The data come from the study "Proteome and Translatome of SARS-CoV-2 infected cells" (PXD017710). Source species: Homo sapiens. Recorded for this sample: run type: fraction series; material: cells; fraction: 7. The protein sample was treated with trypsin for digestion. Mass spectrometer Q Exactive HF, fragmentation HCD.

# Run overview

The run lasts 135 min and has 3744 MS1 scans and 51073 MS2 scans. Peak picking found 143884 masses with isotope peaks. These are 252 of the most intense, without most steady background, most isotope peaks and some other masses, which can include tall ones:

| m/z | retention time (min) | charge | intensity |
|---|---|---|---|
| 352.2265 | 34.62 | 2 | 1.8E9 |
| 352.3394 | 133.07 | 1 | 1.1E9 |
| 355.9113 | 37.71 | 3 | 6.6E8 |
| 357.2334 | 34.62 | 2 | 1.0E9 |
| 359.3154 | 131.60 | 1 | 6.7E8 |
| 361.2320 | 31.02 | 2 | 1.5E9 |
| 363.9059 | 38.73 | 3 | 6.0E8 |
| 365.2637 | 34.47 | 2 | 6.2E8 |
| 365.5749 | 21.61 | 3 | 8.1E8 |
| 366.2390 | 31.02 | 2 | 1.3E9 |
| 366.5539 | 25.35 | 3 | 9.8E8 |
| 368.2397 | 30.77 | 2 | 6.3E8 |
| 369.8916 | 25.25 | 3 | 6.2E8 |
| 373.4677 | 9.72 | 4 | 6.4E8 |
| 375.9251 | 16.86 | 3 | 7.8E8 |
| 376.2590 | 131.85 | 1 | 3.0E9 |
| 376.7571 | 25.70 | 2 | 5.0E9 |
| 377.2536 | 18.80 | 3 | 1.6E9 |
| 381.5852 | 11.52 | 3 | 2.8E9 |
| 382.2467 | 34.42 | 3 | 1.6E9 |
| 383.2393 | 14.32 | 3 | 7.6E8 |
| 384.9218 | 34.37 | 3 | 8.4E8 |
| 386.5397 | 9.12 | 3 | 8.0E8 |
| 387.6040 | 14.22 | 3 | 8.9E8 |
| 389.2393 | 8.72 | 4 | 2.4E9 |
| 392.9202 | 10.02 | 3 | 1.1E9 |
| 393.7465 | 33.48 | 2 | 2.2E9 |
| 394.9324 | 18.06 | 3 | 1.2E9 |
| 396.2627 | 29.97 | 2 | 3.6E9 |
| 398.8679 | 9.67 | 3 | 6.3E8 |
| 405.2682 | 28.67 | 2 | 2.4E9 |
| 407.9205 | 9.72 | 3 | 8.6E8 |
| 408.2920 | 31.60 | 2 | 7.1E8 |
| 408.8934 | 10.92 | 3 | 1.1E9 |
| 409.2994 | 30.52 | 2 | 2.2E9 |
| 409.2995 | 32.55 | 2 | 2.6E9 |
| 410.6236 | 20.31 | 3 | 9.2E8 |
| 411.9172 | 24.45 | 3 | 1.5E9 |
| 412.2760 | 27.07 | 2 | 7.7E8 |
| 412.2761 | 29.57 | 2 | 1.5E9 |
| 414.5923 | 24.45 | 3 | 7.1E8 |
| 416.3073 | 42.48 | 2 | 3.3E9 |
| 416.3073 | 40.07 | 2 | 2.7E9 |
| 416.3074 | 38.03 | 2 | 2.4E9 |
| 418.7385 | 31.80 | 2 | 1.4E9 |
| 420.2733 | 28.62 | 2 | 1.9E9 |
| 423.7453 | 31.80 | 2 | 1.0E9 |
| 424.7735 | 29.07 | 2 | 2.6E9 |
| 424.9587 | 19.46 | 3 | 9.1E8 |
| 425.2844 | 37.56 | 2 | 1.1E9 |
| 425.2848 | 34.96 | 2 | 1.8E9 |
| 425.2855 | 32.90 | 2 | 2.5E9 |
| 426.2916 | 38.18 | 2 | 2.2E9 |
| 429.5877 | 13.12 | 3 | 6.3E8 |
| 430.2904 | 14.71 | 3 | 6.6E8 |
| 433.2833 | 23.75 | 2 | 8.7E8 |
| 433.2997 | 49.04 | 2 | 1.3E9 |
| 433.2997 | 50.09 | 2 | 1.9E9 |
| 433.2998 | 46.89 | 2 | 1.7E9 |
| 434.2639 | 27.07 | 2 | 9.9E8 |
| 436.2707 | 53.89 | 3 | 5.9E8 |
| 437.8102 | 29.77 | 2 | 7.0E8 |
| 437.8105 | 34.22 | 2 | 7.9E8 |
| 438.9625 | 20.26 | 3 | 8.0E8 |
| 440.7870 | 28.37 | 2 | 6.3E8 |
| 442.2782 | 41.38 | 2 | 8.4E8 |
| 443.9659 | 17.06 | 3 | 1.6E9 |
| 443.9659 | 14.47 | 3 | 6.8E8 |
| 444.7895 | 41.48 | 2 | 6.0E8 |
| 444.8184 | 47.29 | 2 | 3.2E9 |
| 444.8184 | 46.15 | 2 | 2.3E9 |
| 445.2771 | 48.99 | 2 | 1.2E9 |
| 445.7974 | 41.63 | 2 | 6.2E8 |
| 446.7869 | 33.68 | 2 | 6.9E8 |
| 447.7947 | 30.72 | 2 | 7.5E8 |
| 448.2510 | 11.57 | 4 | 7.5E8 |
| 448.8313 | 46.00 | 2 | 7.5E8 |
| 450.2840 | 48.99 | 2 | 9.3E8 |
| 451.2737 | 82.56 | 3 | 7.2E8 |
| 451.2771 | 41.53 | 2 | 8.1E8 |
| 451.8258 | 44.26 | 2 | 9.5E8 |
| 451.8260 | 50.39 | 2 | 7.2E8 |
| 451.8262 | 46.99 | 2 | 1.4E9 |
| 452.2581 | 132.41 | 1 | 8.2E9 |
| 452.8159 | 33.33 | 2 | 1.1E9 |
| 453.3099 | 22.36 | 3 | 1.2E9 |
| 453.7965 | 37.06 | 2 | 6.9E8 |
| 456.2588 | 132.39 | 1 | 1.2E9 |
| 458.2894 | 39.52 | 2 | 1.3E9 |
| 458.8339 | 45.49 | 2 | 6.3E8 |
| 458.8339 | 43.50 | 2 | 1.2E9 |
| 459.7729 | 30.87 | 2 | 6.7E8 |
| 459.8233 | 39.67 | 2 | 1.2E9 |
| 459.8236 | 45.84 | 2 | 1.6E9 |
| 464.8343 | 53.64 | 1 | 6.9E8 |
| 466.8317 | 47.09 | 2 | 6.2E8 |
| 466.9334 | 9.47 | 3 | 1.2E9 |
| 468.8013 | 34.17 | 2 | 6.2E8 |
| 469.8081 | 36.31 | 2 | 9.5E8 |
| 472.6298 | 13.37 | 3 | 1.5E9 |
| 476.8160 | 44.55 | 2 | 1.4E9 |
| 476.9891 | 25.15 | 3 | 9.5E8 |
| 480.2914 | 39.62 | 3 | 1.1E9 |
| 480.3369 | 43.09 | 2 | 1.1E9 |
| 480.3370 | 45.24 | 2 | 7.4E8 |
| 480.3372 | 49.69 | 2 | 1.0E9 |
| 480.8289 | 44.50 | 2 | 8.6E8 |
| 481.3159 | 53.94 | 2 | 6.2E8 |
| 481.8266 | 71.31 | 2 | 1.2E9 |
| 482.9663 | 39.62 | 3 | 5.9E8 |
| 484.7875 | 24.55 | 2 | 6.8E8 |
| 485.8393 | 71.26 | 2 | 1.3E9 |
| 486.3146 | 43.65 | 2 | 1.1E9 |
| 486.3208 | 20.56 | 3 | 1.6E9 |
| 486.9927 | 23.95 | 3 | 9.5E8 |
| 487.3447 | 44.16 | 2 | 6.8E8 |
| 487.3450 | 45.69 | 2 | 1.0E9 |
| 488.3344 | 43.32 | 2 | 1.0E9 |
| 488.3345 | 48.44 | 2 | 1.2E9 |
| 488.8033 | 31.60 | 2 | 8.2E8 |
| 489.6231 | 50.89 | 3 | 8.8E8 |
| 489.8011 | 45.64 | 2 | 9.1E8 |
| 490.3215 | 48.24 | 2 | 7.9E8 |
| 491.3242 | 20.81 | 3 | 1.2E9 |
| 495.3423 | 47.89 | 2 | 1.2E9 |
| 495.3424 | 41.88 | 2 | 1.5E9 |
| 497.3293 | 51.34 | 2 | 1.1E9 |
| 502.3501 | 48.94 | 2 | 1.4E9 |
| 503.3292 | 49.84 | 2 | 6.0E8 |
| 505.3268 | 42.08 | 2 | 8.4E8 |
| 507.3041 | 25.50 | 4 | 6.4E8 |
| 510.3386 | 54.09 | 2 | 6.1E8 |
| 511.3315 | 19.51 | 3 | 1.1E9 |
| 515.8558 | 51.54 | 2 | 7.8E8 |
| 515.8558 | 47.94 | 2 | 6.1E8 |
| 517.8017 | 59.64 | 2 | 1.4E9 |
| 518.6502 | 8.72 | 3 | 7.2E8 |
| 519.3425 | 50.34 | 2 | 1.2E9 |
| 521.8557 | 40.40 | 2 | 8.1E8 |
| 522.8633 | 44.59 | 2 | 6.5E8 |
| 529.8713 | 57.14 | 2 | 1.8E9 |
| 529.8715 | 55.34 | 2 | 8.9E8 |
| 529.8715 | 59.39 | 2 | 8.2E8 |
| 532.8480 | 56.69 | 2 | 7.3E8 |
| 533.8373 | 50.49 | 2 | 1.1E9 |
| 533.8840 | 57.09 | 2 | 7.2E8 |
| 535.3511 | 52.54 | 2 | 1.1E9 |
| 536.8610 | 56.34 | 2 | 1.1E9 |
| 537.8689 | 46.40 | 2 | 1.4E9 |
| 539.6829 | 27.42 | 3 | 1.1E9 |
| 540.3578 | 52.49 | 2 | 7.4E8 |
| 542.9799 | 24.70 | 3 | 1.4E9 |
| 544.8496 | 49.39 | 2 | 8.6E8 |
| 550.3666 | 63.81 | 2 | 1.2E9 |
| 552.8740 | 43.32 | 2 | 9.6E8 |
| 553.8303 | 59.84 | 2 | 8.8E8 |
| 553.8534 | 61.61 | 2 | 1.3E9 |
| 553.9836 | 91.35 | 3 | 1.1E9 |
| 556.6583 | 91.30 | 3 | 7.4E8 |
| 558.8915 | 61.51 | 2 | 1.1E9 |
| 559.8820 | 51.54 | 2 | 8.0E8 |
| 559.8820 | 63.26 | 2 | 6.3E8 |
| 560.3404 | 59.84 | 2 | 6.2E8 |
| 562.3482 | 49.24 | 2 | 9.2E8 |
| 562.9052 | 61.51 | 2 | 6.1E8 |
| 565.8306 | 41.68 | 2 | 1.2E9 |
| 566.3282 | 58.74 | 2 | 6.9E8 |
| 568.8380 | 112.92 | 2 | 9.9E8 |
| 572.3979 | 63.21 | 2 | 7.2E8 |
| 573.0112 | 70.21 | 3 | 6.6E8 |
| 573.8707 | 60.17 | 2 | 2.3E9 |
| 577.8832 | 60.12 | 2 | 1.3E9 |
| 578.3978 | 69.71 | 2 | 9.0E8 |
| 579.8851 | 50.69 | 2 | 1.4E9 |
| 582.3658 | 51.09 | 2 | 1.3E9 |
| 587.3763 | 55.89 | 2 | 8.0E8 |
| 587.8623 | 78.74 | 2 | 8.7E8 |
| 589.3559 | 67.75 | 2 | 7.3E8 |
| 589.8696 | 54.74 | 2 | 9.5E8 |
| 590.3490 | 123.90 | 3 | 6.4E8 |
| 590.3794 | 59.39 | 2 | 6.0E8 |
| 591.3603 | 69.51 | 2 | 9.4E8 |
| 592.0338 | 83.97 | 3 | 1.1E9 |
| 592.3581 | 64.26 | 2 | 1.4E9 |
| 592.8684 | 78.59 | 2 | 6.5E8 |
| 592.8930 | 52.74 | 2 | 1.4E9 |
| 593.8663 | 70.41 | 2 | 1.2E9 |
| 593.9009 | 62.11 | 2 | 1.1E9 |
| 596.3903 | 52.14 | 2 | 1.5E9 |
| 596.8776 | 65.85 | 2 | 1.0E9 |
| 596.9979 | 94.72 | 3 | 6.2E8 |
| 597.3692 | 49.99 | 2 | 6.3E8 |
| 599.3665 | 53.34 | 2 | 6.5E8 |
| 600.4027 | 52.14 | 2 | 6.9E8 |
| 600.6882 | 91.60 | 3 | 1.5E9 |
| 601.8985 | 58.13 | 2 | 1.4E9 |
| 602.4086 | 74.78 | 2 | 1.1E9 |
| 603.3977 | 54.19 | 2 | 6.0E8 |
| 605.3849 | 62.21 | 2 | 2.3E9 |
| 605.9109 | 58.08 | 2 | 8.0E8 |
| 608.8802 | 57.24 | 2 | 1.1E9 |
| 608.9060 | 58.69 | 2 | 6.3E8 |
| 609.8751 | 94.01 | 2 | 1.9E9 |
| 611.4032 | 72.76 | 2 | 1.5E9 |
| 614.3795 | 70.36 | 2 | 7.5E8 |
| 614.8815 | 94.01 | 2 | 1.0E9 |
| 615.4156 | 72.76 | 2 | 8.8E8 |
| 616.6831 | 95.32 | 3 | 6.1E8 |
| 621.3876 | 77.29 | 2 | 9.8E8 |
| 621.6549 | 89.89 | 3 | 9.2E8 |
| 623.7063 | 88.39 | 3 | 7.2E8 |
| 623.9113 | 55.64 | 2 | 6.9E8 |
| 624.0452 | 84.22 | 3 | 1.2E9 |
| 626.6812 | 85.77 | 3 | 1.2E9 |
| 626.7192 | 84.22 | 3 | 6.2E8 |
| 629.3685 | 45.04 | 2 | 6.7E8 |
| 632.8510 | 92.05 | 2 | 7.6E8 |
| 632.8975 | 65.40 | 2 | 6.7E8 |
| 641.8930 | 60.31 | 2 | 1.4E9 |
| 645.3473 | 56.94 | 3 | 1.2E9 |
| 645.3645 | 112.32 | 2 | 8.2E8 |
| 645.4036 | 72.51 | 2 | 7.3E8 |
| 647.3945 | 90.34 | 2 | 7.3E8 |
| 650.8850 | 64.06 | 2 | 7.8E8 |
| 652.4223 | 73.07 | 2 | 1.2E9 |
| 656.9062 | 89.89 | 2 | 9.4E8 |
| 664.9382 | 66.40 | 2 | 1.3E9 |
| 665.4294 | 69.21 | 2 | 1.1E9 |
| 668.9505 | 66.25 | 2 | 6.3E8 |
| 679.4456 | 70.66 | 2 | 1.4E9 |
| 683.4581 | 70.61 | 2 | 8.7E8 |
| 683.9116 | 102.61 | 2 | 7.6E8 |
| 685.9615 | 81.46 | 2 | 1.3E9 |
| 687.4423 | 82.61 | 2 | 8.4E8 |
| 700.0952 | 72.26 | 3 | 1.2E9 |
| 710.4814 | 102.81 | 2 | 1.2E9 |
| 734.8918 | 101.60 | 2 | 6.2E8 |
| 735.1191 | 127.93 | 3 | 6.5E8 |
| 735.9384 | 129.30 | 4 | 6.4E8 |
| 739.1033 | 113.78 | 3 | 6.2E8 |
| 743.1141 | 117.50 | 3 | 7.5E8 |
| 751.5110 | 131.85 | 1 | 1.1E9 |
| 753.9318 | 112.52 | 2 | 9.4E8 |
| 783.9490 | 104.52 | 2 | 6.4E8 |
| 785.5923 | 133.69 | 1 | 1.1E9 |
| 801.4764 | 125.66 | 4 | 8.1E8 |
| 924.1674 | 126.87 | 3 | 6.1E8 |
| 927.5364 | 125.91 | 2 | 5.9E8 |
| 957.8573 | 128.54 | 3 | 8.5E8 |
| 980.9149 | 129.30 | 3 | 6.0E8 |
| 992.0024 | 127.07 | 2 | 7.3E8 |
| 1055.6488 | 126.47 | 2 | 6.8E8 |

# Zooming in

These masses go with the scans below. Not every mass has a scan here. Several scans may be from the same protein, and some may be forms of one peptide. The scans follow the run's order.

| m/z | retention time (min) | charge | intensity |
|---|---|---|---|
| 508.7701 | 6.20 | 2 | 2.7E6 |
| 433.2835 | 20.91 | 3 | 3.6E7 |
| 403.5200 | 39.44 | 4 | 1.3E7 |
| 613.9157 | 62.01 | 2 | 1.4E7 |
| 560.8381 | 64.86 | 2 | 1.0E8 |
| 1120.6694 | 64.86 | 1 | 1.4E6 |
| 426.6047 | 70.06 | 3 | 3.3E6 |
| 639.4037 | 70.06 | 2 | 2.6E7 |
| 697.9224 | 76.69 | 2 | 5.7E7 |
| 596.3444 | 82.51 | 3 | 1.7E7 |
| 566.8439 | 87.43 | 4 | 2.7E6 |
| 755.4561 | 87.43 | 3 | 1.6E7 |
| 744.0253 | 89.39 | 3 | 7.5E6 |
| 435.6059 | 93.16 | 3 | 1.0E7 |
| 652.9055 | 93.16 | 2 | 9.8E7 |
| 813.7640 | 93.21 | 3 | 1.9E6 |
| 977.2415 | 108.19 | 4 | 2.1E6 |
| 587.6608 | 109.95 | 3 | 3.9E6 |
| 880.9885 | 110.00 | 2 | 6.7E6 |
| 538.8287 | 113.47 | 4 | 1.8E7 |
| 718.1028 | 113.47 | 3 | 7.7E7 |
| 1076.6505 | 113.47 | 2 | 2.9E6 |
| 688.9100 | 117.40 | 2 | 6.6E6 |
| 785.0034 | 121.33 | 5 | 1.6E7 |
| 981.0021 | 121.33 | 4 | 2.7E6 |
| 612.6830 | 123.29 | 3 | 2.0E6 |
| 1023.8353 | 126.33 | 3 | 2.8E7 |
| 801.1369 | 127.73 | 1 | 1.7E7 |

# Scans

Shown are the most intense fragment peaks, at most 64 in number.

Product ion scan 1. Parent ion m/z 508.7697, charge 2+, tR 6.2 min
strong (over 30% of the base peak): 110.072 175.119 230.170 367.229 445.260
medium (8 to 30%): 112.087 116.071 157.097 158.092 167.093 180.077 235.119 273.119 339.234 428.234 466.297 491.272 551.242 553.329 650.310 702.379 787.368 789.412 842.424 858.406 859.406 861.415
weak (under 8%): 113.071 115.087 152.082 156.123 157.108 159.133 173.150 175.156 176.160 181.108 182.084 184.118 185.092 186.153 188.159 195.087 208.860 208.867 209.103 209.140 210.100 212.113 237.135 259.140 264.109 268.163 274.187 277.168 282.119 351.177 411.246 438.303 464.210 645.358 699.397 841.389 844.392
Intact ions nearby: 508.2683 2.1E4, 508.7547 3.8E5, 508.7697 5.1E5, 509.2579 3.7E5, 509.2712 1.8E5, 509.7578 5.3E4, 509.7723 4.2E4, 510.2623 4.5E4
Match: [+229.1629]-HVSSSDR
Probability: 0.95
Marked peaks: 110.072 -> Imm-H, 112.087 -> Imm-R-NH3, 157.108 -> y1-H2O+, 158.092 -> y1-NH3+, 175.119 -> y1+, 230.170 -> whole tag, 273.119 -> y2-NH3+, 339.234 -> a1+, 367.229 -> b1+, 438.303 -> a2+, 464.210 -> y4+, 466.297 -> b2+, 551.242 -> y5+, 553.329 -> b3+, 650.310 -> y6+, 842.424 -> b6+

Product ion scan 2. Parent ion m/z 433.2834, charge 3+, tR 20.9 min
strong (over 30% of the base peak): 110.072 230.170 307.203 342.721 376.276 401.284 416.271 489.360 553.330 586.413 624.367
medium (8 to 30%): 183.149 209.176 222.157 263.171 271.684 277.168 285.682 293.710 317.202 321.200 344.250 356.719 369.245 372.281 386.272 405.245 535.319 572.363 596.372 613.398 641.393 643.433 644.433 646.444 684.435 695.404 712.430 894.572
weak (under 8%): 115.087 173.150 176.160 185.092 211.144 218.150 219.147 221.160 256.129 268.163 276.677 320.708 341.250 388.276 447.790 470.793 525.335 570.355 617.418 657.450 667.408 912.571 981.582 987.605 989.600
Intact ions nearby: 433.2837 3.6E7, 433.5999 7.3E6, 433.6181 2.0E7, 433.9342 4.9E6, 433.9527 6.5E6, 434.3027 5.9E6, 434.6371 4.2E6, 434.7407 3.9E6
Match: [+229.1629]-RPSAAPIK[+229.1629]
Probability: 0.99
Marked peaks: 183.149 -> int(PI-CO), 185.092 -> int(PS), 211.144 -> int(PI), 230.170 -> whole tag, 256.129 -> int(PSA), 276.677 -> b3-H2O++, 277.168 -> b3-NH3++, 285.682 -> b3++, 293.710 -> y3++, 321.200 -> b4++, 356.719 -> b5++, 376.276 -> y1+, 386.272 -> b1+, 405.245 -> b6++, 489.360 -> y2+, 553.330 -> b3-NH3+, 570.355 -> b3+, 586.413 -> y3+, 613.398 -> a4+, 624.367 -> b4-NH3+, 641.393 -> b4+, 657.450 -> y4+, 684.435 -> a5+, 695.404 -> b5-NH3+, 712.430 -> b5+, 912.571 -> y7+

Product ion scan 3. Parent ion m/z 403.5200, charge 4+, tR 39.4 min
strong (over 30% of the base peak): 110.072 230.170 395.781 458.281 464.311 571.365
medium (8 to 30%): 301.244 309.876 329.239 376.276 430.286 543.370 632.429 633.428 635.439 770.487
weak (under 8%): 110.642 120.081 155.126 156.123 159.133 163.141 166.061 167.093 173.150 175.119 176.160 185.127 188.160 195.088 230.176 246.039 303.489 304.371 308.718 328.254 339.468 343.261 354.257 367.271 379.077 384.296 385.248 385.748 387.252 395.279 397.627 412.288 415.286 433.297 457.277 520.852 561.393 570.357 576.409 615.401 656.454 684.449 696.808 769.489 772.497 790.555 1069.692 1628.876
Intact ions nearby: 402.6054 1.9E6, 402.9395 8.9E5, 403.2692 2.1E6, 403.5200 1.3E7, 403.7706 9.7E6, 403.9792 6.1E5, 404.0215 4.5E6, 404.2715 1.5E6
Match: [+229.1629]-VELIHGK[+229.1629]K[+229.1629]
Probability: 0.99
Marked peaks: 110.072 -> Imm-H, 167.093 -> int(HG-CO), 195.088 -> int(HG), 230.170 -> whole tag, 301.244 -> a1+, 309.876 -> y4+++, 329.239 -> b1+, 367.271 -> y2++, 376.276 -> y1+, 395.781 -> y3++, 415.286 -> int(GK[+229.1629]), 430.286 -> a2+, 458.281 -> b2+, 464.311 -> y4++, 520.852 -> y5++, 543.370 -> a3+, 571.365 -> b3+, 656.454 -> a4+, 684.449 -> b4+, 790.555 -> y3+

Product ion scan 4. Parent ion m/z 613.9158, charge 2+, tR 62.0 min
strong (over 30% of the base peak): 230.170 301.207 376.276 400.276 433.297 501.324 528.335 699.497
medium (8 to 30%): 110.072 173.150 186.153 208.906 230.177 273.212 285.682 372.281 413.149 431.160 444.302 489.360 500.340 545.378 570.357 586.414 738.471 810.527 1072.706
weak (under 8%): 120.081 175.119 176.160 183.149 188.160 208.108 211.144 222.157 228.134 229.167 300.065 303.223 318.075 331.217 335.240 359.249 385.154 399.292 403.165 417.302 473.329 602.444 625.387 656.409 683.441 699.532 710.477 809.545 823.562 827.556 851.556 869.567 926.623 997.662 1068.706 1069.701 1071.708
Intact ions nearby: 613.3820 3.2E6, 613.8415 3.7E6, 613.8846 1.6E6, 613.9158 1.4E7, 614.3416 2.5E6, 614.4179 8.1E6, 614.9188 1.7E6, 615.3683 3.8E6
Match: [+229.1629]-AVQPLLK[+229.1629]
Probability: 0.99
Marked peaks: 183.149 -> int(PL-CO), 211.144 -> int(PL), 228.134 -> int(VQ), 230.170 -> whole tag, 273.212 -> a1+, 301.207 -> b1+, 359.249 -> y1-NH3+, 372.281 -> a2+, 376.276 -> y1+, 400.276 -> b2+, 489.360 -> y2+, 500.340 -> a3+, 528.335 -> b3+, 602.444 -> y3+, 625.387 -> b4+, 699.497 -> y4+, 710.477 -> a5+, 738.471 -> b5+, 810.527 -> y5-NH3+, 823.562 -> a6+, 827.556 -> y5+, 851.556 -> b6+, 926.623 -> y6+

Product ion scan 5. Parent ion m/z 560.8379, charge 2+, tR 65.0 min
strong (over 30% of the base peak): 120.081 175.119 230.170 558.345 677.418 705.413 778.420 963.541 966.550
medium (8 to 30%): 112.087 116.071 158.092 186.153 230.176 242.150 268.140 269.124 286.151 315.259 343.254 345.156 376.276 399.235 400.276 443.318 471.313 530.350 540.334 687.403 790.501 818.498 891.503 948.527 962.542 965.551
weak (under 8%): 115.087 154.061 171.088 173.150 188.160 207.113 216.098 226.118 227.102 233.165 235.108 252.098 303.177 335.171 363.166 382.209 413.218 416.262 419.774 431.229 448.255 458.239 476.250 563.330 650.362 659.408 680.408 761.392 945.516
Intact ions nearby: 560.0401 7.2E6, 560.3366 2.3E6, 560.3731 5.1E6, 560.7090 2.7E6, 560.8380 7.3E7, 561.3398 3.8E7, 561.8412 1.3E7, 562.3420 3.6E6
Match: [+229.1629]-IGASFLQR
Probability: 0.99
Marked peaks: 112.087 -> Imm-R-NH3, 120.081 -> Imm-F, 158.092 -> y1-NH3+, 175.119 -> y1+, 207.113 -> int(SF-CO), 216.098 -> int(GAS), 230.170 -> whole tag, 235.108 -> int(SF), 242.150 -> int(LQ), 286.151 -> y2-NH3+, 303.177 -> y2+, 315.259 -> a1+, 343.254 -> b1+, 363.166 -> int(GASF), 399.235 -> y3-NH3+, 400.276 -> b2+, 416.262 -> y3+, 443.318 -> a3+, 471.313 -> b3+, 476.250 -> int(SFLQ), 530.350 -> a4+, 540.334 -> b4-H2O+, 558.345 -> b4+, 563.330 -> y4+, 650.362 -> y5+, 677.418 -> a5+, 687.403 -> b5-H2O+, 705.413 -> b5+, 761.392 -> y7-NH3+, 778.420 -> y7+, 790.501 -> a6+, 818.498 -> b6+

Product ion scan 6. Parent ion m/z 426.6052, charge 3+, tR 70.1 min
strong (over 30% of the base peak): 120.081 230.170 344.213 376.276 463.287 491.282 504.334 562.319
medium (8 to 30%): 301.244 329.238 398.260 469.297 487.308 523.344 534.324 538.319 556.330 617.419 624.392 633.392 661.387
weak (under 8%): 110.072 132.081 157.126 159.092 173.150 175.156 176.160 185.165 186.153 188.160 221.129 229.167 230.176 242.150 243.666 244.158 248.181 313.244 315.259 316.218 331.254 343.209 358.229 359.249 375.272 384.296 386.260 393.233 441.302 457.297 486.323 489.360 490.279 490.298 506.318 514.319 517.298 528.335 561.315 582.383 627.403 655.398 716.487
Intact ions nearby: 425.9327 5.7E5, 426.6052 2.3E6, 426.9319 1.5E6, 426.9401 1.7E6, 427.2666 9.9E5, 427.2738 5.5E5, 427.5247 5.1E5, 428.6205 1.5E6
Match: [+229.1629]-NFAVLQK[+229.1629]
Probability: 0.99
Marked peaks: 120.081 -> Imm-F, 230.170 -> whole tag, 242.150 -> int(LQ), 244.158 -> y2-NH3++, 316.218 -> a1+, 344.213 -> b1+, 359.249 -> y1-NH3+, 376.276 -> y1+, 463.287 -> a2+, 486.323 -> y2-H2O+, 487.308 -> y2-NH3+, 491.282 -> b2+, 504.334 -> y2+, 534.324 -> a3+, 562.319 -> b3+, 617.419 -> y3+, 633.392 -> a4+, 661.387 -> b4+, 716.487 -> y4+

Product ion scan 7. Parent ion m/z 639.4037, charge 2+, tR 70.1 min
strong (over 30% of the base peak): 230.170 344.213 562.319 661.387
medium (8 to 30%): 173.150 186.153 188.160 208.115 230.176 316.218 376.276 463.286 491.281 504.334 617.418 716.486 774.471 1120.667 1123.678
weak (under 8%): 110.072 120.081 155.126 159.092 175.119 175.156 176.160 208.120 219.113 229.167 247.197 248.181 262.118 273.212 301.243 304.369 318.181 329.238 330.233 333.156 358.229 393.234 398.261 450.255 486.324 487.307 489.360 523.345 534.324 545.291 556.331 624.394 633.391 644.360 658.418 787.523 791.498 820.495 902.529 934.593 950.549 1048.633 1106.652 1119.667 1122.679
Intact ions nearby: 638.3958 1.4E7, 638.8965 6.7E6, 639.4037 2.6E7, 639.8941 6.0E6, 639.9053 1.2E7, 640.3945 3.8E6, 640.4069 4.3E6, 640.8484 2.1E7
The same neutral mass as scan 6, at another charge and at about the same time. The peaks in common include scan 6's b1+, b2+, b3+, b4+, y1+, y2+, y3+ and y4+.
Match: [+229.1629]-NFAVLQK[+229.1629]
Probability: 0.99
Marked peaks: 120.081 -> Imm-F, 219.113 -> int(FA), 230.170 -> whole tag, 316.218 -> a1+, 318.181 -> int(FAV), 344.213 -> b1+, 376.276 -> y1+, 463.286 -> a2+, 486.324 -> y2-H2O+, 487.307 -> y2-NH3+, 491.281 -> b2+, 504.334 -> y2+, 534.324 -> a3+, 545.291 -> b3-NH3+, 562.319 -> b3+, 617.418 -> y3+, 633.391 -> a4+, 644.360 -> b4-NH3+, 661.387 -> b4+, 716.486 -> y4+, 774.471 -> b5+, 787.523 -> y5+, 902.529 -> b6+, 934.593 -> y6+

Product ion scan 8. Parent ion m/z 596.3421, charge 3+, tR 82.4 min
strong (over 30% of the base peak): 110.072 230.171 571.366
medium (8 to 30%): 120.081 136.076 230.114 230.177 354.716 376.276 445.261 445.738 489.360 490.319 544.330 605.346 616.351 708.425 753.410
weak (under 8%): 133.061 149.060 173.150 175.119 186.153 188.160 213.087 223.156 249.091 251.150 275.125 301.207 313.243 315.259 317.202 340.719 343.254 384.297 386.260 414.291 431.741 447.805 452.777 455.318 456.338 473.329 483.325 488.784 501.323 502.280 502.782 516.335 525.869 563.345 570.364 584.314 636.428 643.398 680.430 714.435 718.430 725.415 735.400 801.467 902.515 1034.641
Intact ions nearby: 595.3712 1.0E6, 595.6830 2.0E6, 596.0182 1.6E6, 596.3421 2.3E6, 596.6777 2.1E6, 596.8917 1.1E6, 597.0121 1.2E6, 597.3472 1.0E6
Match: [+229.1629]-ILDHLTM[+15.9949]IDNK[+229.1629]
Probability: 0.99
Marked peaks: 110.072 -> Imm-H, 230.171 -> whole tag, 315.259 -> a1+, 343.254 -> b1+, 354.716 -> b4++, 376.276 -> y1+, 452.777 -> b6-H2O++, 456.338 -> b2+, 490.319 -> y2+, 571.366 -> b3+, 605.346 -> y3+, 680.430 -> a4+, 708.425 -> b4+, 718.430 -> y4+, 801.467 -> y5-CH4SO+, 902.515 -> y6-CH4SO+
Likely also present: [+229.1629]-SQVVAGTNYFIK[+229.1629] (3+, m/z 595.68): 445.261 -> b2+, 489.360 -> y2+, 544.330 -> b3+, 636.428 -> y3+, 643.398 -> b4+, 714.435 -> b5+

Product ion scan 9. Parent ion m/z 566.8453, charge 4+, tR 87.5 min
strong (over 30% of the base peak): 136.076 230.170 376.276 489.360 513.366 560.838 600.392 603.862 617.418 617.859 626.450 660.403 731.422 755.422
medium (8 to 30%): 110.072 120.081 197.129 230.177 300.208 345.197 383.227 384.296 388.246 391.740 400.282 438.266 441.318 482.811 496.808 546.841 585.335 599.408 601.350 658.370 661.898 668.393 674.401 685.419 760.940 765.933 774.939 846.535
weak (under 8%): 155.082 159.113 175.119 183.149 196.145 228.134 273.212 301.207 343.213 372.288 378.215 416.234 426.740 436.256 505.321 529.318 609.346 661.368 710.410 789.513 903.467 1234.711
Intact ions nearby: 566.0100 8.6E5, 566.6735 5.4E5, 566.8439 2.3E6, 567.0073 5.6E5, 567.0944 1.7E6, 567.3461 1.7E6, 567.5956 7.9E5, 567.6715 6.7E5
Match: [+229.1629]-DALRPPLQNINSVQLK[+229.1629]
Probability: 0.99
Marked peaks: 228.134 -> int(NI), 230.170 -> whole tag, 343.213 -> b4++, 345.197 -> b1+, 376.276 -> y1+, 383.227 -> b5-NH3++, 391.740 -> b5++, 416.234 -> b2+, 436.256 -> int(PPLQ), 489.360 -> y2+, 496.808 -> b7++, 529.318 -> b3+, 560.838 -> b8++, 599.408 -> y3-H2O+, 600.392 -> y3-NH3+, 609.346 -> b9-NH3++, 617.418 -> y3+, 617.859 -> b9++, 668.393 -> b4-NH3+, 674.401 -> b10++, 685.419 -> b4+, 731.422 -> b11++, 765.933 -> b12-H2O++, 774.939 -> b12++, 1234.711 -> b9+

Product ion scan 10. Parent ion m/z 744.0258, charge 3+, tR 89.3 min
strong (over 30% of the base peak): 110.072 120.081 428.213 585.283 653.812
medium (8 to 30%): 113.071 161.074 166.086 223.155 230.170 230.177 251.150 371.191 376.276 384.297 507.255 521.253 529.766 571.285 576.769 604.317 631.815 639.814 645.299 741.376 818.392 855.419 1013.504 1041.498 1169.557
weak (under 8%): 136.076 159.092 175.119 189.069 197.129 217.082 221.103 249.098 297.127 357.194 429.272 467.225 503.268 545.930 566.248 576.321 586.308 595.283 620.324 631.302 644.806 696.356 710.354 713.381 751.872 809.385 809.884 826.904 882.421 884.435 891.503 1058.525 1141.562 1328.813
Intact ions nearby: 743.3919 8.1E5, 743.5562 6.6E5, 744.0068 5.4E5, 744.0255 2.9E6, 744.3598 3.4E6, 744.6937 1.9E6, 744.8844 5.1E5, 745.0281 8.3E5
Match: [+229.1629]-EGSTHNWQHITDQIGMF
Probability: 0.99
Marked peaks: 110.072 -> Imm-H, 120.081 -> Imm-F, 159.092 -> Imm-W, 161.074 -> int(GM-CO), 166.086 -> y1+, 189.069 -> int(GM), 217.082 -> int(TD), 223.155 -> int(HI-CO), 230.170 -> whole tag, 251.150 -> int(HI), 297.127 -> y2+, 371.191 -> b5++, 428.213 -> b6++, 467.225 -> int(HITD), 503.268 -> b3+, 521.253 -> b7++, 566.248 -> int(HNWQ), 576.321 -> a4+, 576.769 -> b8-NH3++, 585.283 -> b8++, 586.308 -> b4-H2O+, 604.317 -> b4+, 644.806 -> b9-H2O++, 645.299 -> b9-NH3++, 653.812 -> b9++, 710.354 -> b10++, 713.381 -> a5+, 741.376 -> b5+, 751.872 -> b11-H2O++, 809.385 -> b12-H2O++, 809.884 -> b12-NH3++, 818.392 -> b12++, 855.419 -> b6+, 882.421 -> b13++, 1013.504 -> a7+, 1041.498 -> b7+, 1141.562 -> a8+, 1169.557 -> b8+

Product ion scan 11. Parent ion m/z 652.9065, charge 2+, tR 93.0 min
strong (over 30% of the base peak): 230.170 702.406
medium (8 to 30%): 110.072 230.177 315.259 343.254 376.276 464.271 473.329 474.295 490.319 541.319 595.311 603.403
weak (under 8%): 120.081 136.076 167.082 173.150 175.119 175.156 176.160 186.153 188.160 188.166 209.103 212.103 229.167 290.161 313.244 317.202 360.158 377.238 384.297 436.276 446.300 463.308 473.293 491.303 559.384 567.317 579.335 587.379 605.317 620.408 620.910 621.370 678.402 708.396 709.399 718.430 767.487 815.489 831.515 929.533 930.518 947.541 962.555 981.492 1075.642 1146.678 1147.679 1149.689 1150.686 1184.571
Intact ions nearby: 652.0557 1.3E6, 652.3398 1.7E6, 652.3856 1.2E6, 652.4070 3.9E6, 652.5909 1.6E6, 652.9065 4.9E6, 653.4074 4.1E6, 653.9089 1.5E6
Match: [+229.1629]-LMLDLNK[+229.1629]
Probability: 0.99
Marked peaks: 230.170 -> whole tag, 315.259 -> a1+, 343.254 -> b1+, 360.158 -> int(MLD), 376.276 -> y1+, 446.300 -> a2+, 473.293 -> y2-NH3+, 474.295 -> b2+, 490.319 -> y2+, 559.384 -> a3+, 587.379 -> b3+, 603.403 -> y3+, 702.406 -> b4+, 718.430 -> y4+, 815.489 -> b5+, 831.515 -> y5+, 929.533 -> b6+, 962.555 -> y6+

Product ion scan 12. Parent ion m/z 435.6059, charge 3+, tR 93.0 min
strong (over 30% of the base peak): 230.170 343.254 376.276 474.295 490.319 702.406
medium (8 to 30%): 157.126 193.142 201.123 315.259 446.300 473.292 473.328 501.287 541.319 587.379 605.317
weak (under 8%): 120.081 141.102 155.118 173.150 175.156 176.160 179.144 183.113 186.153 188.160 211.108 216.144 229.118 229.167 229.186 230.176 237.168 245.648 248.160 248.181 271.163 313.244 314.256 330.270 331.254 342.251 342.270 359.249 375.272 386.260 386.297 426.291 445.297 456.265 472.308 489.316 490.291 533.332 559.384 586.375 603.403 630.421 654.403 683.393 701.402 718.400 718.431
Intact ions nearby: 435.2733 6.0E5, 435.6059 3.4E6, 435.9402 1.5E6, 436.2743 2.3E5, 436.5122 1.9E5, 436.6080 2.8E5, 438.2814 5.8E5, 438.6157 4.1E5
The same neutral mass as scan 11, at another charge and at about the same time. Recurring here: scan 11's b1+, b2+, b3+, b4+, y1+, y2+, y3+ and y4+.
Match: [+229.1629]-LMLDLNK[+229.1629]
Probability: 0.99
Marked peaks: 201.123 -> int(LD-CO), 229.118 -> int(LD), 230.170 -> whole tag, 315.259 -> a1+, 343.254 -> b1+, 359.249 -> y1-NH3+, 376.276 -> y1+, 446.300 -> a2+, 472.308 -> y2-H2O+, 473.292 -> y2-NH3+, 474.295 -> b2+, 490.319 -> y2+, 559.384 -> a3+, 586.375 -> y3-NH3+, 587.379 -> b3+, 603.403 -> y3+, 701.402 -> y4-NH3+, 702.406 -> b4+, 718.431 -> y4+

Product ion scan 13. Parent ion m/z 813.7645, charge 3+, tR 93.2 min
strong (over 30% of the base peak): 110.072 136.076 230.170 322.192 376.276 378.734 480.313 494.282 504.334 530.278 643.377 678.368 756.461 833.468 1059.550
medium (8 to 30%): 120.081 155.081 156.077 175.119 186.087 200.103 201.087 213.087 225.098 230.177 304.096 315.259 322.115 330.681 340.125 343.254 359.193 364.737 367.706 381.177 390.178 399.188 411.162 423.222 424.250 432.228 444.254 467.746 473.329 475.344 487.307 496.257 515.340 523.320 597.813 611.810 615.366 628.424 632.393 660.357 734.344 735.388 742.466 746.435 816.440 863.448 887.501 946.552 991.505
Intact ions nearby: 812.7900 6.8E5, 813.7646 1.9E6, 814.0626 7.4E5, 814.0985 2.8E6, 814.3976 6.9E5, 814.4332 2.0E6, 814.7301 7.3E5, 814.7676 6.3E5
Match: [+229.1629]-LHYIMGDYAEALSNQQK[+229.1629]
Probability: 0.99
Marked peaks: 110.072 -> Imm-H, 136.076 -> Imm-Y, 201.087 -> int(AE), 230.170 -> whole tag, 304.096 -> int(MGD), 315.259 -> a1+, 322.192 -> b3++, 343.254 -> b1+, 376.276 -> y1+, 378.734 -> b4++, 444.254 -> b5++, 480.313 -> b2+, 487.307 -> y2-NH3+, 504.334 -> y2+, 530.278 -> b7++, 611.810 -> b8++, 615.366 -> y3-NH3+, 632.393 -> y3+, 643.377 -> b3+, 746.435 -> y4+, 756.461 -> b4+, 816.440 -> y5-NH3+, 833.468 -> y5+, 887.501 -> b5+, 946.552 -> y6+, 1059.550 -> b7+

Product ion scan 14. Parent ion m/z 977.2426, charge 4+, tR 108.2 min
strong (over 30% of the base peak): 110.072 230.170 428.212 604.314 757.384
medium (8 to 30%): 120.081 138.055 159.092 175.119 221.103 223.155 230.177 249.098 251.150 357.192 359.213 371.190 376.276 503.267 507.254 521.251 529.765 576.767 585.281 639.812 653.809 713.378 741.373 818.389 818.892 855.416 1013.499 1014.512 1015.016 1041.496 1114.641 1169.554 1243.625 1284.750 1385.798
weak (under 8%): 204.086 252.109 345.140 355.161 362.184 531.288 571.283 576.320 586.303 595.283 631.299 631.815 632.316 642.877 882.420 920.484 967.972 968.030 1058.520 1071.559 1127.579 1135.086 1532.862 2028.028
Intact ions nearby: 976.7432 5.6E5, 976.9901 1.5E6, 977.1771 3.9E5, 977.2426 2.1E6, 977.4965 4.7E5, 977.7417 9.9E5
Match: [+229.1629]-EGSTHNWQHITDQIGMFC[+57.0215]FTGLK[+229.1629]PEQVER as its M+2 isotope
Probability: 0.99
Marked peaks: 110.072 -> Imm-H, 120.081 -> Imm-F, 159.092 -> Imm-W, 175.119 -> y1+, 223.155 -> int(HI-CO), 230.170 -> whole tag, 251.150 -> int(HI), 252.109 -> int(HN), 345.140 -> int(TDQ), 355.161 -> int(PEQ), 359.213 -> b1+, 362.184 -> b5-H2O++, 371.190 -> b5++, 428.212 -> b6++, 503.267 -> b3+, 521.251 -> b7++, 531.288 -> y4+, 576.320 -> a4+, 576.767 -> b8-NH3++, 585.281 -> b8++, 586.303 -> b4-H2O+, 604.314 -> b4+, 642.877 -> y9++, 653.809 -> b9++, 713.378 -> a5+, 741.373 -> b5+, 757.384 -> y6+, 818.389 -> b12++, 818.892 -> b12++ M+1, 855.416 -> b6+, 882.420 -> b13++, 920.484 -> y13++, 1013.499 -> a7+, 1014.512 -> y15++, 1015.016 -> y15++ M+1, 1041.496 -> b7+, 1114.641 -> y7+, 1135.086 -> y17++, 1169.554 -> b8+, 1284.750 -> y9+, 1385.798 -> y10+, 1532.862 -> y11+, 2028.028 -> y15+

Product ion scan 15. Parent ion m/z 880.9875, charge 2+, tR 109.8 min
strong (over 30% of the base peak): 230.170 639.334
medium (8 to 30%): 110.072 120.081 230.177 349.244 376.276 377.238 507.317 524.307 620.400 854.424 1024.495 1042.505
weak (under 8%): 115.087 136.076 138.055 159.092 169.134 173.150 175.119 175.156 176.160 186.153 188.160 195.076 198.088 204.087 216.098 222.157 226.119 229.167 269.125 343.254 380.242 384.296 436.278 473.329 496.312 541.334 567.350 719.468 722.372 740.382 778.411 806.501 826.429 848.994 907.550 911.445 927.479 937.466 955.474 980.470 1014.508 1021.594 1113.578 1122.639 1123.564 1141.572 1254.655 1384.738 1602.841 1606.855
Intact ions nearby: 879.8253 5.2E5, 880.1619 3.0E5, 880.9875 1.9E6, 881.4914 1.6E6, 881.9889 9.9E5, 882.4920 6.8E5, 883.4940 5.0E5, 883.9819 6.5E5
Match: [+229.1629]-FFDTNTSVLMK[+229.1629]
Probability: 0.99
Marked peaks: 120.081 -> Imm-F, 198.088 -> int(TN-H2O), 216.098 -> int(TN), 230.170 -> whole tag, 349.244 -> a1+, 376.276 -> y1+, 377.238 -> b1+, 496.312 -> a2+, 507.317 -> y2+, 524.307 -> b2+, 620.400 -> y3+, 639.334 -> b3+, 719.468 -> y4+, 722.372 -> b4-H2O+, 740.382 -> b4+, 806.501 -> y5+, 826.429 -> a5+, 854.424 -> b5+, 907.550 -> y6+, 927.479 -> a6+, 937.466 -> b6-H2O+, 955.474 -> b6+, 1014.508 -> a7+, 1021.594 -> y7+, 1024.495 -> b7-H2O+, 1042.505 -> b7+, 1113.578 -> a8+, 1122.639 -> y8+, 1123.564 -> b8-H2O+, 1141.572 -> b8+, 1254.655 -> b9+, 1384.738 -> y10+

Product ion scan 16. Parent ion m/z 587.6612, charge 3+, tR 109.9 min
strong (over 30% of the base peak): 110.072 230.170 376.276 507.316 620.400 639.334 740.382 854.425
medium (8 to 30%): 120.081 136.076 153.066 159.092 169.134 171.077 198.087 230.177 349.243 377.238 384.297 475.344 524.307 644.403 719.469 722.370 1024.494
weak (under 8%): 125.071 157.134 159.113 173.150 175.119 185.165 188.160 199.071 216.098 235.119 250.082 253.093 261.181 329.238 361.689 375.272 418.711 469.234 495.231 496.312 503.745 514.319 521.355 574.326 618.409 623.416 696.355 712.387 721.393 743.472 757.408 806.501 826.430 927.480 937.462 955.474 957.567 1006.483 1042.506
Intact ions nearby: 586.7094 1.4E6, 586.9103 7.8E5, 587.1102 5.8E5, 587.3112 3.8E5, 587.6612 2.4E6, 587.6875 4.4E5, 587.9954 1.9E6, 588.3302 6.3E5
Same neutral mass as scan 15, at another charge and at about the same time. Recurring here: scan 15's b5+, b6+, b7+, y1+, y2+, y3+, y4+ and y5+.
Match: [+229.1629]-FFDTNTSVLMK[+229.1629]
Probability: 0.99
Marked peaks: 120.081 -> Imm-F, 198.087 -> int(TN-H2O), 216.098 -> int(TN), 230.170 -> whole tag, 349.243 -> a1+, 376.276 -> y1+, 377.238 -> b1+, 496.312 -> a2+, 507.316 -> y2+, 524.307 -> b2+, 620.400 -> y3+, 639.334 -> b3+, 712.387 -> a4+, 719.469 -> y4+, 722.370 -> b4-H2O+, 740.382 -> b4+, 806.501 -> y5+, 826.430 -> a5+, 854.425 -> b5+, 927.480 -> a6+, 937.462 -> b6-H2O+, 955.474 -> b6+, 1024.494 -> b7-H2O+, 1042.506 -> b7+

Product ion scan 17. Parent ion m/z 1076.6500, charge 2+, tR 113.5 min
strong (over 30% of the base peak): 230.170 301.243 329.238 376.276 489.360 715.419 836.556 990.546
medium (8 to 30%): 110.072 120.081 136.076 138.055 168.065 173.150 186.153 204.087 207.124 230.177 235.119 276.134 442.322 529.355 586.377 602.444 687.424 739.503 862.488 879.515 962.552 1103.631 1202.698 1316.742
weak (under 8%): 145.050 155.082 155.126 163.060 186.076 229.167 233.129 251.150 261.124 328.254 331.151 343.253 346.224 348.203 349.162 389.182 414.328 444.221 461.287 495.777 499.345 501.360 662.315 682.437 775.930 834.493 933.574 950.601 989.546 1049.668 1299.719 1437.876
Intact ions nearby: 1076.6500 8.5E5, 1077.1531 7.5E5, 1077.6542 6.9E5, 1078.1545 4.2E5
Match: [+229.1629]-VLSGEFQIVNPHLLK[+229.1629]
Probability: 0.99
Marked peaks: 110.072 -> Imm-H, 120.081 -> Imm-F, 207.124 -> int(PH-CO), 230.170 -> whole tag, 235.119 -> int(PH), 251.150 -> int(HL), 276.134 -> int(FQ), 301.243 -> a1+, 329.238 -> b1+, 348.203 -> int(PHL), 349.162 -> int(NPH), 376.276 -> y1+, 414.328 -> a2+, 442.322 -> b2+, 461.287 -> int(PHLL), 489.360 -> y2+, 501.360 -> a3+, 529.355 -> b3+, 586.377 -> b4+, 602.444 -> y3+, 687.424 -> a5+, 715.419 -> b5+, 739.503 -> y4+, 775.930 -> b12++, 834.493 -> a6+, 836.556 -> y5+, 862.488 -> b6+, 933.574 -> y6-NH3+, 950.601 -> y6+, 962.552 -> a7+, 990.546 -> b7+, 1049.668 -> y7+, 1103.631 -> b8+, 1202.698 -> b9+, 1299.719 -> b10-NH3+, 1316.742 -> b10+, 1437.876 -> y10+

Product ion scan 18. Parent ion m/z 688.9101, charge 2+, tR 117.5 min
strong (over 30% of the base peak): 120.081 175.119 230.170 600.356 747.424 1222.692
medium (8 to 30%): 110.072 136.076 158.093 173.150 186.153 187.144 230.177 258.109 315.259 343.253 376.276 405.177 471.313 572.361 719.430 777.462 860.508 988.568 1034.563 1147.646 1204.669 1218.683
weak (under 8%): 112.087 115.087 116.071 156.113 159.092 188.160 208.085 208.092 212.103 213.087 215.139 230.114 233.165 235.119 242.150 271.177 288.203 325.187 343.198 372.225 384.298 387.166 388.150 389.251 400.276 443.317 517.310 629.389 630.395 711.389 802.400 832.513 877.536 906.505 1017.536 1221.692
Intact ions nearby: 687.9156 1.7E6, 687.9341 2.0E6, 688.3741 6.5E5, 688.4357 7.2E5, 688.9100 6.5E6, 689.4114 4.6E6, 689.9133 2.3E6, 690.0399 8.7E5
Match: [+229.1629]-LQEFLQTLR
Probability: 0.99
Marked peaks: 112.087 -> Imm-R-NH3, 120.081 -> Imm-F, 158.093 -> y1-NH3+, 175.119 -> y1+, 187.144 -> int(TL-CO), 212.103 -> int(QT-H2O), 215.139 -> int(TL), 230.114 -> int(QT), 230.170 -> whole tag, 242.150 -> int(LQ), 258.109 -> int(QE), 271.177 -> y2-NH3+, 288.203 -> y2+, 315.259 -> a1+, 325.187 -> int(LQT-H2O), 343.198 -> int(LQT), 343.253 -> b1+, 372.225 -> y3-NH3+, 387.166 -> int(QEF-H2O), 389.251 -> y3+, 405.177 -> int(QEF), 443.317 -> a2+, 471.313 -> b2+, 517.310 -> y4+, 572.361 -> a3+, 600.356 -> b3+, 630.395 -> y5+, 719.430 -> a4+, 747.424 -> b4+, 777.462 -> y6+, 832.513 -> a5+, 860.508 -> b5+, 906.505 -> y7+, 988.568 -> b6+, 1017.536 -> y8-NH3+, 1034.563 -> y8+

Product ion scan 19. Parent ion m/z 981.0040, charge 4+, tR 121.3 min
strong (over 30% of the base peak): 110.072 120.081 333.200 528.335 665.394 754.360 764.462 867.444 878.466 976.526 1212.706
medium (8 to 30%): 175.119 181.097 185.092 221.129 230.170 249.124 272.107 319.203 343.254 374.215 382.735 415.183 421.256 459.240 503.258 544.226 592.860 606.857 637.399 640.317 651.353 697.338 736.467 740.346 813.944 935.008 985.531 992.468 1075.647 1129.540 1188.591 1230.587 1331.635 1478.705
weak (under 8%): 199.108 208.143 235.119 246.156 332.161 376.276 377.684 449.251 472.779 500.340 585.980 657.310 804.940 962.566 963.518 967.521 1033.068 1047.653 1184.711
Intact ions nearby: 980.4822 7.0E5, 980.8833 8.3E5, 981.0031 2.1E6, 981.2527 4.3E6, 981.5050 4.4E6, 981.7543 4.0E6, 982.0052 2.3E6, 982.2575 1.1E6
Match: [+229.1629]-LGQHVPTLHPTSEELTIAGMTFTTFDLGGHEQAR
Probability: 0.99
Marked peaks: 110.072 -> Imm-H, 120.081 -> Imm-F, 175.119 -> y1+, 181.097 -> int(PT-H2O), 199.108 -> int(PT), 221.129 -> int(TF-CO), 230.170 -> whole tag, 235.119 -> int(HP), 246.156 -> y2+, 249.124 -> int(TF), 333.200 -> b4++, 343.254 -> b1+, 374.215 -> y3+, 377.684 -> y7++, 382.735 -> b5++, 415.183 -> int(PTSE), 449.251 -> int(PTLH), 472.779 -> b7-H2O++, 500.340 -> a3+, 503.258 -> y4+, 528.335 -> b3+, 544.226 -> int(PTSEE), 585.980 -> b14+++, 606.857 -> b9++, 637.399 -> a4+, 640.317 -> y5+, 657.310 -> y12-H2O++, 665.394 -> b4+, 697.338 -> y6+, 736.467 -> a5+, 754.360 -> y7+, 764.462 -> b5+, 804.940 -> b13-H2O++, 813.944 -> b13++, 867.444 -> y8+, 878.466 -> b14++, 935.008 -> b15++, 962.566 -> b7+, 976.526 -> b16-H2O++, 985.531 -> b16++, 1033.068 -> b17-H2O++, 1047.653 -> a8+, 1075.647 -> b8+, 1129.540 -> y10+, 1184.711 -> a9+, 1212.706 -> b9+, 1230.587 -> y11+, 1331.635 -> y12+, 1478.705 -> y13+

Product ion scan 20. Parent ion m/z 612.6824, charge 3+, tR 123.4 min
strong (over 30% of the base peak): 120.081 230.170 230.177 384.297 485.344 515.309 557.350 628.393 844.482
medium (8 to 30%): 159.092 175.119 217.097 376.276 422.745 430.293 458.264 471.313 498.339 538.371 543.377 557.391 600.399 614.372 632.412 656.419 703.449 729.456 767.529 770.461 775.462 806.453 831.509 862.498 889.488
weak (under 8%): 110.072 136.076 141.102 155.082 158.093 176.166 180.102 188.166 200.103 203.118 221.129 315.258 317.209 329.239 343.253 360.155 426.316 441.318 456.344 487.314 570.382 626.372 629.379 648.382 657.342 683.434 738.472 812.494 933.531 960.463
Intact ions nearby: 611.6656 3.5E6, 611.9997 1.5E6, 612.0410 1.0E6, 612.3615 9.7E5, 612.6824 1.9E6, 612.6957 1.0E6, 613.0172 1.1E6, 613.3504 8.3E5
Match: no reliable match

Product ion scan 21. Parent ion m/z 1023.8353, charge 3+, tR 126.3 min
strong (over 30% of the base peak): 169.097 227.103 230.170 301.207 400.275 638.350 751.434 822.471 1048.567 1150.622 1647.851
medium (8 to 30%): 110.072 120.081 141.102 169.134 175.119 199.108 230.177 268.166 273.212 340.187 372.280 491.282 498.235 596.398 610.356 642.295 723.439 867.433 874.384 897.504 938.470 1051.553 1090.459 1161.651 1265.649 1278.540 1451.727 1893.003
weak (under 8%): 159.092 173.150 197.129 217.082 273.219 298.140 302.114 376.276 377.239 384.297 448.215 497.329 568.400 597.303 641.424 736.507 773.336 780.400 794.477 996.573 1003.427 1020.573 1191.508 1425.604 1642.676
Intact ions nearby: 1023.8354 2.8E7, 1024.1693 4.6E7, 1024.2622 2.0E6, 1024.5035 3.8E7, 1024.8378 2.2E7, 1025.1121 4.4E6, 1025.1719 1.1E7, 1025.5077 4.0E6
Match: [+229.1629]-FNFLAPELPAVSEFSTSETMGHSADR
Probability: 0.99
Marked peaks: 110.072 -> Imm-H, 120.081 -> Imm-F, 175.119 -> y1+, 230.170 -> whole tag, 268.166 -> int(PAV), 298.140 -> int(APE), 340.187 -> int(PEL), 377.239 -> b1+, 448.215 -> y4+, 491.282 -> b2+, 610.356 -> a3+, 638.350 -> b3+, 642.295 -> y6+, 723.439 -> a4+, 751.434 -> b4+, 773.336 -> y7+, 794.477 -> a5+, 822.471 -> b5+, 874.384 -> y8+, 1003.427 -> y9+, 1020.573 -> a7+, 1048.567 -> b7+, 1090.459 -> y10+, 1161.651 -> b8+, 1191.508 -> y11+, 1278.540 -> y12+, 1425.604 -> y13+

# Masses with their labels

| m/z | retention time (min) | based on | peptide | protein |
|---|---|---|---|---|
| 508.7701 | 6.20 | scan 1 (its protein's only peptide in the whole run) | [+229.1629]-HVSSSDR | TBC1D23 (rests on one peptide) |
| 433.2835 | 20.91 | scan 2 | [+229.1629]-RPSAAPIK[+229.1629] | CKAP5 |
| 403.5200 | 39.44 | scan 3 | [+229.1629]-VELIHGK[+229.1629]K[+229.1629] | CKAP5 |
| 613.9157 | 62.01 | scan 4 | [+229.1629]-AVQPLLK[+229.1629] | FANCI |
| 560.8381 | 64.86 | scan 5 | [+229.1629]-IGASFLQR | GOT2 |
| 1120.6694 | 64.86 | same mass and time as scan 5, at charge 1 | [+229.1629]-IGASFLQR | GOT2 |
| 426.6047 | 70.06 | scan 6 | [+229.1629]-NFAVLQK[+229.1629] | CLUH |
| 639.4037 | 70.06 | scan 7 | [+229.1629]-NFAVLQK[+229.1629] | CLUH |
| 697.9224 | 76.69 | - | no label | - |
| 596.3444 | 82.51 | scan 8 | [+229.1629]-ILDHLTM[+15.9949]IDNK[+229.1629] | CKAP5 |
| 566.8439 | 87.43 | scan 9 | [+229.1629]-DALRPPLQNINSVQLK[+229.1629] | CKAP5 |
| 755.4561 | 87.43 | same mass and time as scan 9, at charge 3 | [+229.1629]-DALRPPLQNINSVQLK[+229.1629] | CKAP5 |
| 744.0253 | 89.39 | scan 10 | [+229.1629]-EGSTHNWQHITDQIGMF | GOT2 |
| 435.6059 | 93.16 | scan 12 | [+229.1629]-LMLDLNK[+229.1629] | HADHB |
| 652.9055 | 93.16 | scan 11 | [+229.1629]-LMLDLNK[+229.1629] | HADHB |
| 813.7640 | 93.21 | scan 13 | [+229.1629]-LHYIMGDYAEALSNQQK[+229.1629] | CLUH |
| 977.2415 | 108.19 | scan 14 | [+229.1629]-EGSTHNWQHITDQIGMFC[+57.0215]FTGLK[+229.1629]PEQVER as its M+2 isotope | GOT2 |
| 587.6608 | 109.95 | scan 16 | [+229.1629]-FFDTNTSVLMK[+229.1629] | CKAP5 |
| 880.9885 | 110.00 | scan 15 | [+229.1629]-FFDTNTSVLMK[+229.1629] | CKAP5 |
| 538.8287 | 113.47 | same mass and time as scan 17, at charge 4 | [+229.1629]-VLSGEFQIVNPHLLK[+229.1629] | RRM1 |
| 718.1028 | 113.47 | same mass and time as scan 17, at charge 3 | [+229.1629]-VLSGEFQIVNPHLLK[+229.1629] | RRM1 |
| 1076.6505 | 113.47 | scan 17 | [+229.1629]-VLSGEFQIVNPHLLK[+229.1629] | RRM1 |
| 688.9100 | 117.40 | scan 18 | [+229.1629]-LQEFLQTLR | FANCI |
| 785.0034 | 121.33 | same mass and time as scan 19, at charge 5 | [+229.1629]-LGQHVPTLHPTSEELTIAGMTFTTFDLGGHEQAR | SAR1A |
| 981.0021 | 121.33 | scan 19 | [+229.1629]-LGQHVPTLHPTSEELTIAGMTFTTFDLGGHEQAR | SAR1A |
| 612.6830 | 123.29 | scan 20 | no label | - |
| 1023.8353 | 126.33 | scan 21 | [+229.1629]-FNFLAPELPAVSEFSTSETMGHSADR | HADHB |
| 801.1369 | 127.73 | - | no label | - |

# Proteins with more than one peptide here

- Scans 2, 3, 8, 9, 15 and 16: 5 peptides of Cytoskeleton-associated protein 5 (CKAP5, Q14008). These scans cover residues 197-212, 497-504, 1253-1263, 1426-1433 and 1775-1785 of its 2032 residues.
- Scans 4 and 18: 2 peptides of Fanconi anemia group I protein (FANCI, Q9NVI1). These scans cover residues 17-25 and 502-508 of its 1328 residues.
- Scans 5, 10 and 14: 3 peptides of Aspartate aminotransferase, mitochondrial (GOT2, P00505). These scans cover residues 140-147 and 365-393 of its 430 residues.
- Scans 6, 7 and 13: 2 peptides of Clustered mitochondria protein homolog (CLUH, O75153). These scans cover residues 296-302 and 1029-1045 of its 1309 residues.
- Scans 11, 12 and 21: 2 peptides of Trifunctional enzyme subunit beta, mitochondrial (HADHB, P55084). These scans cover residues 182-188 and 204-229 of its 474 residues.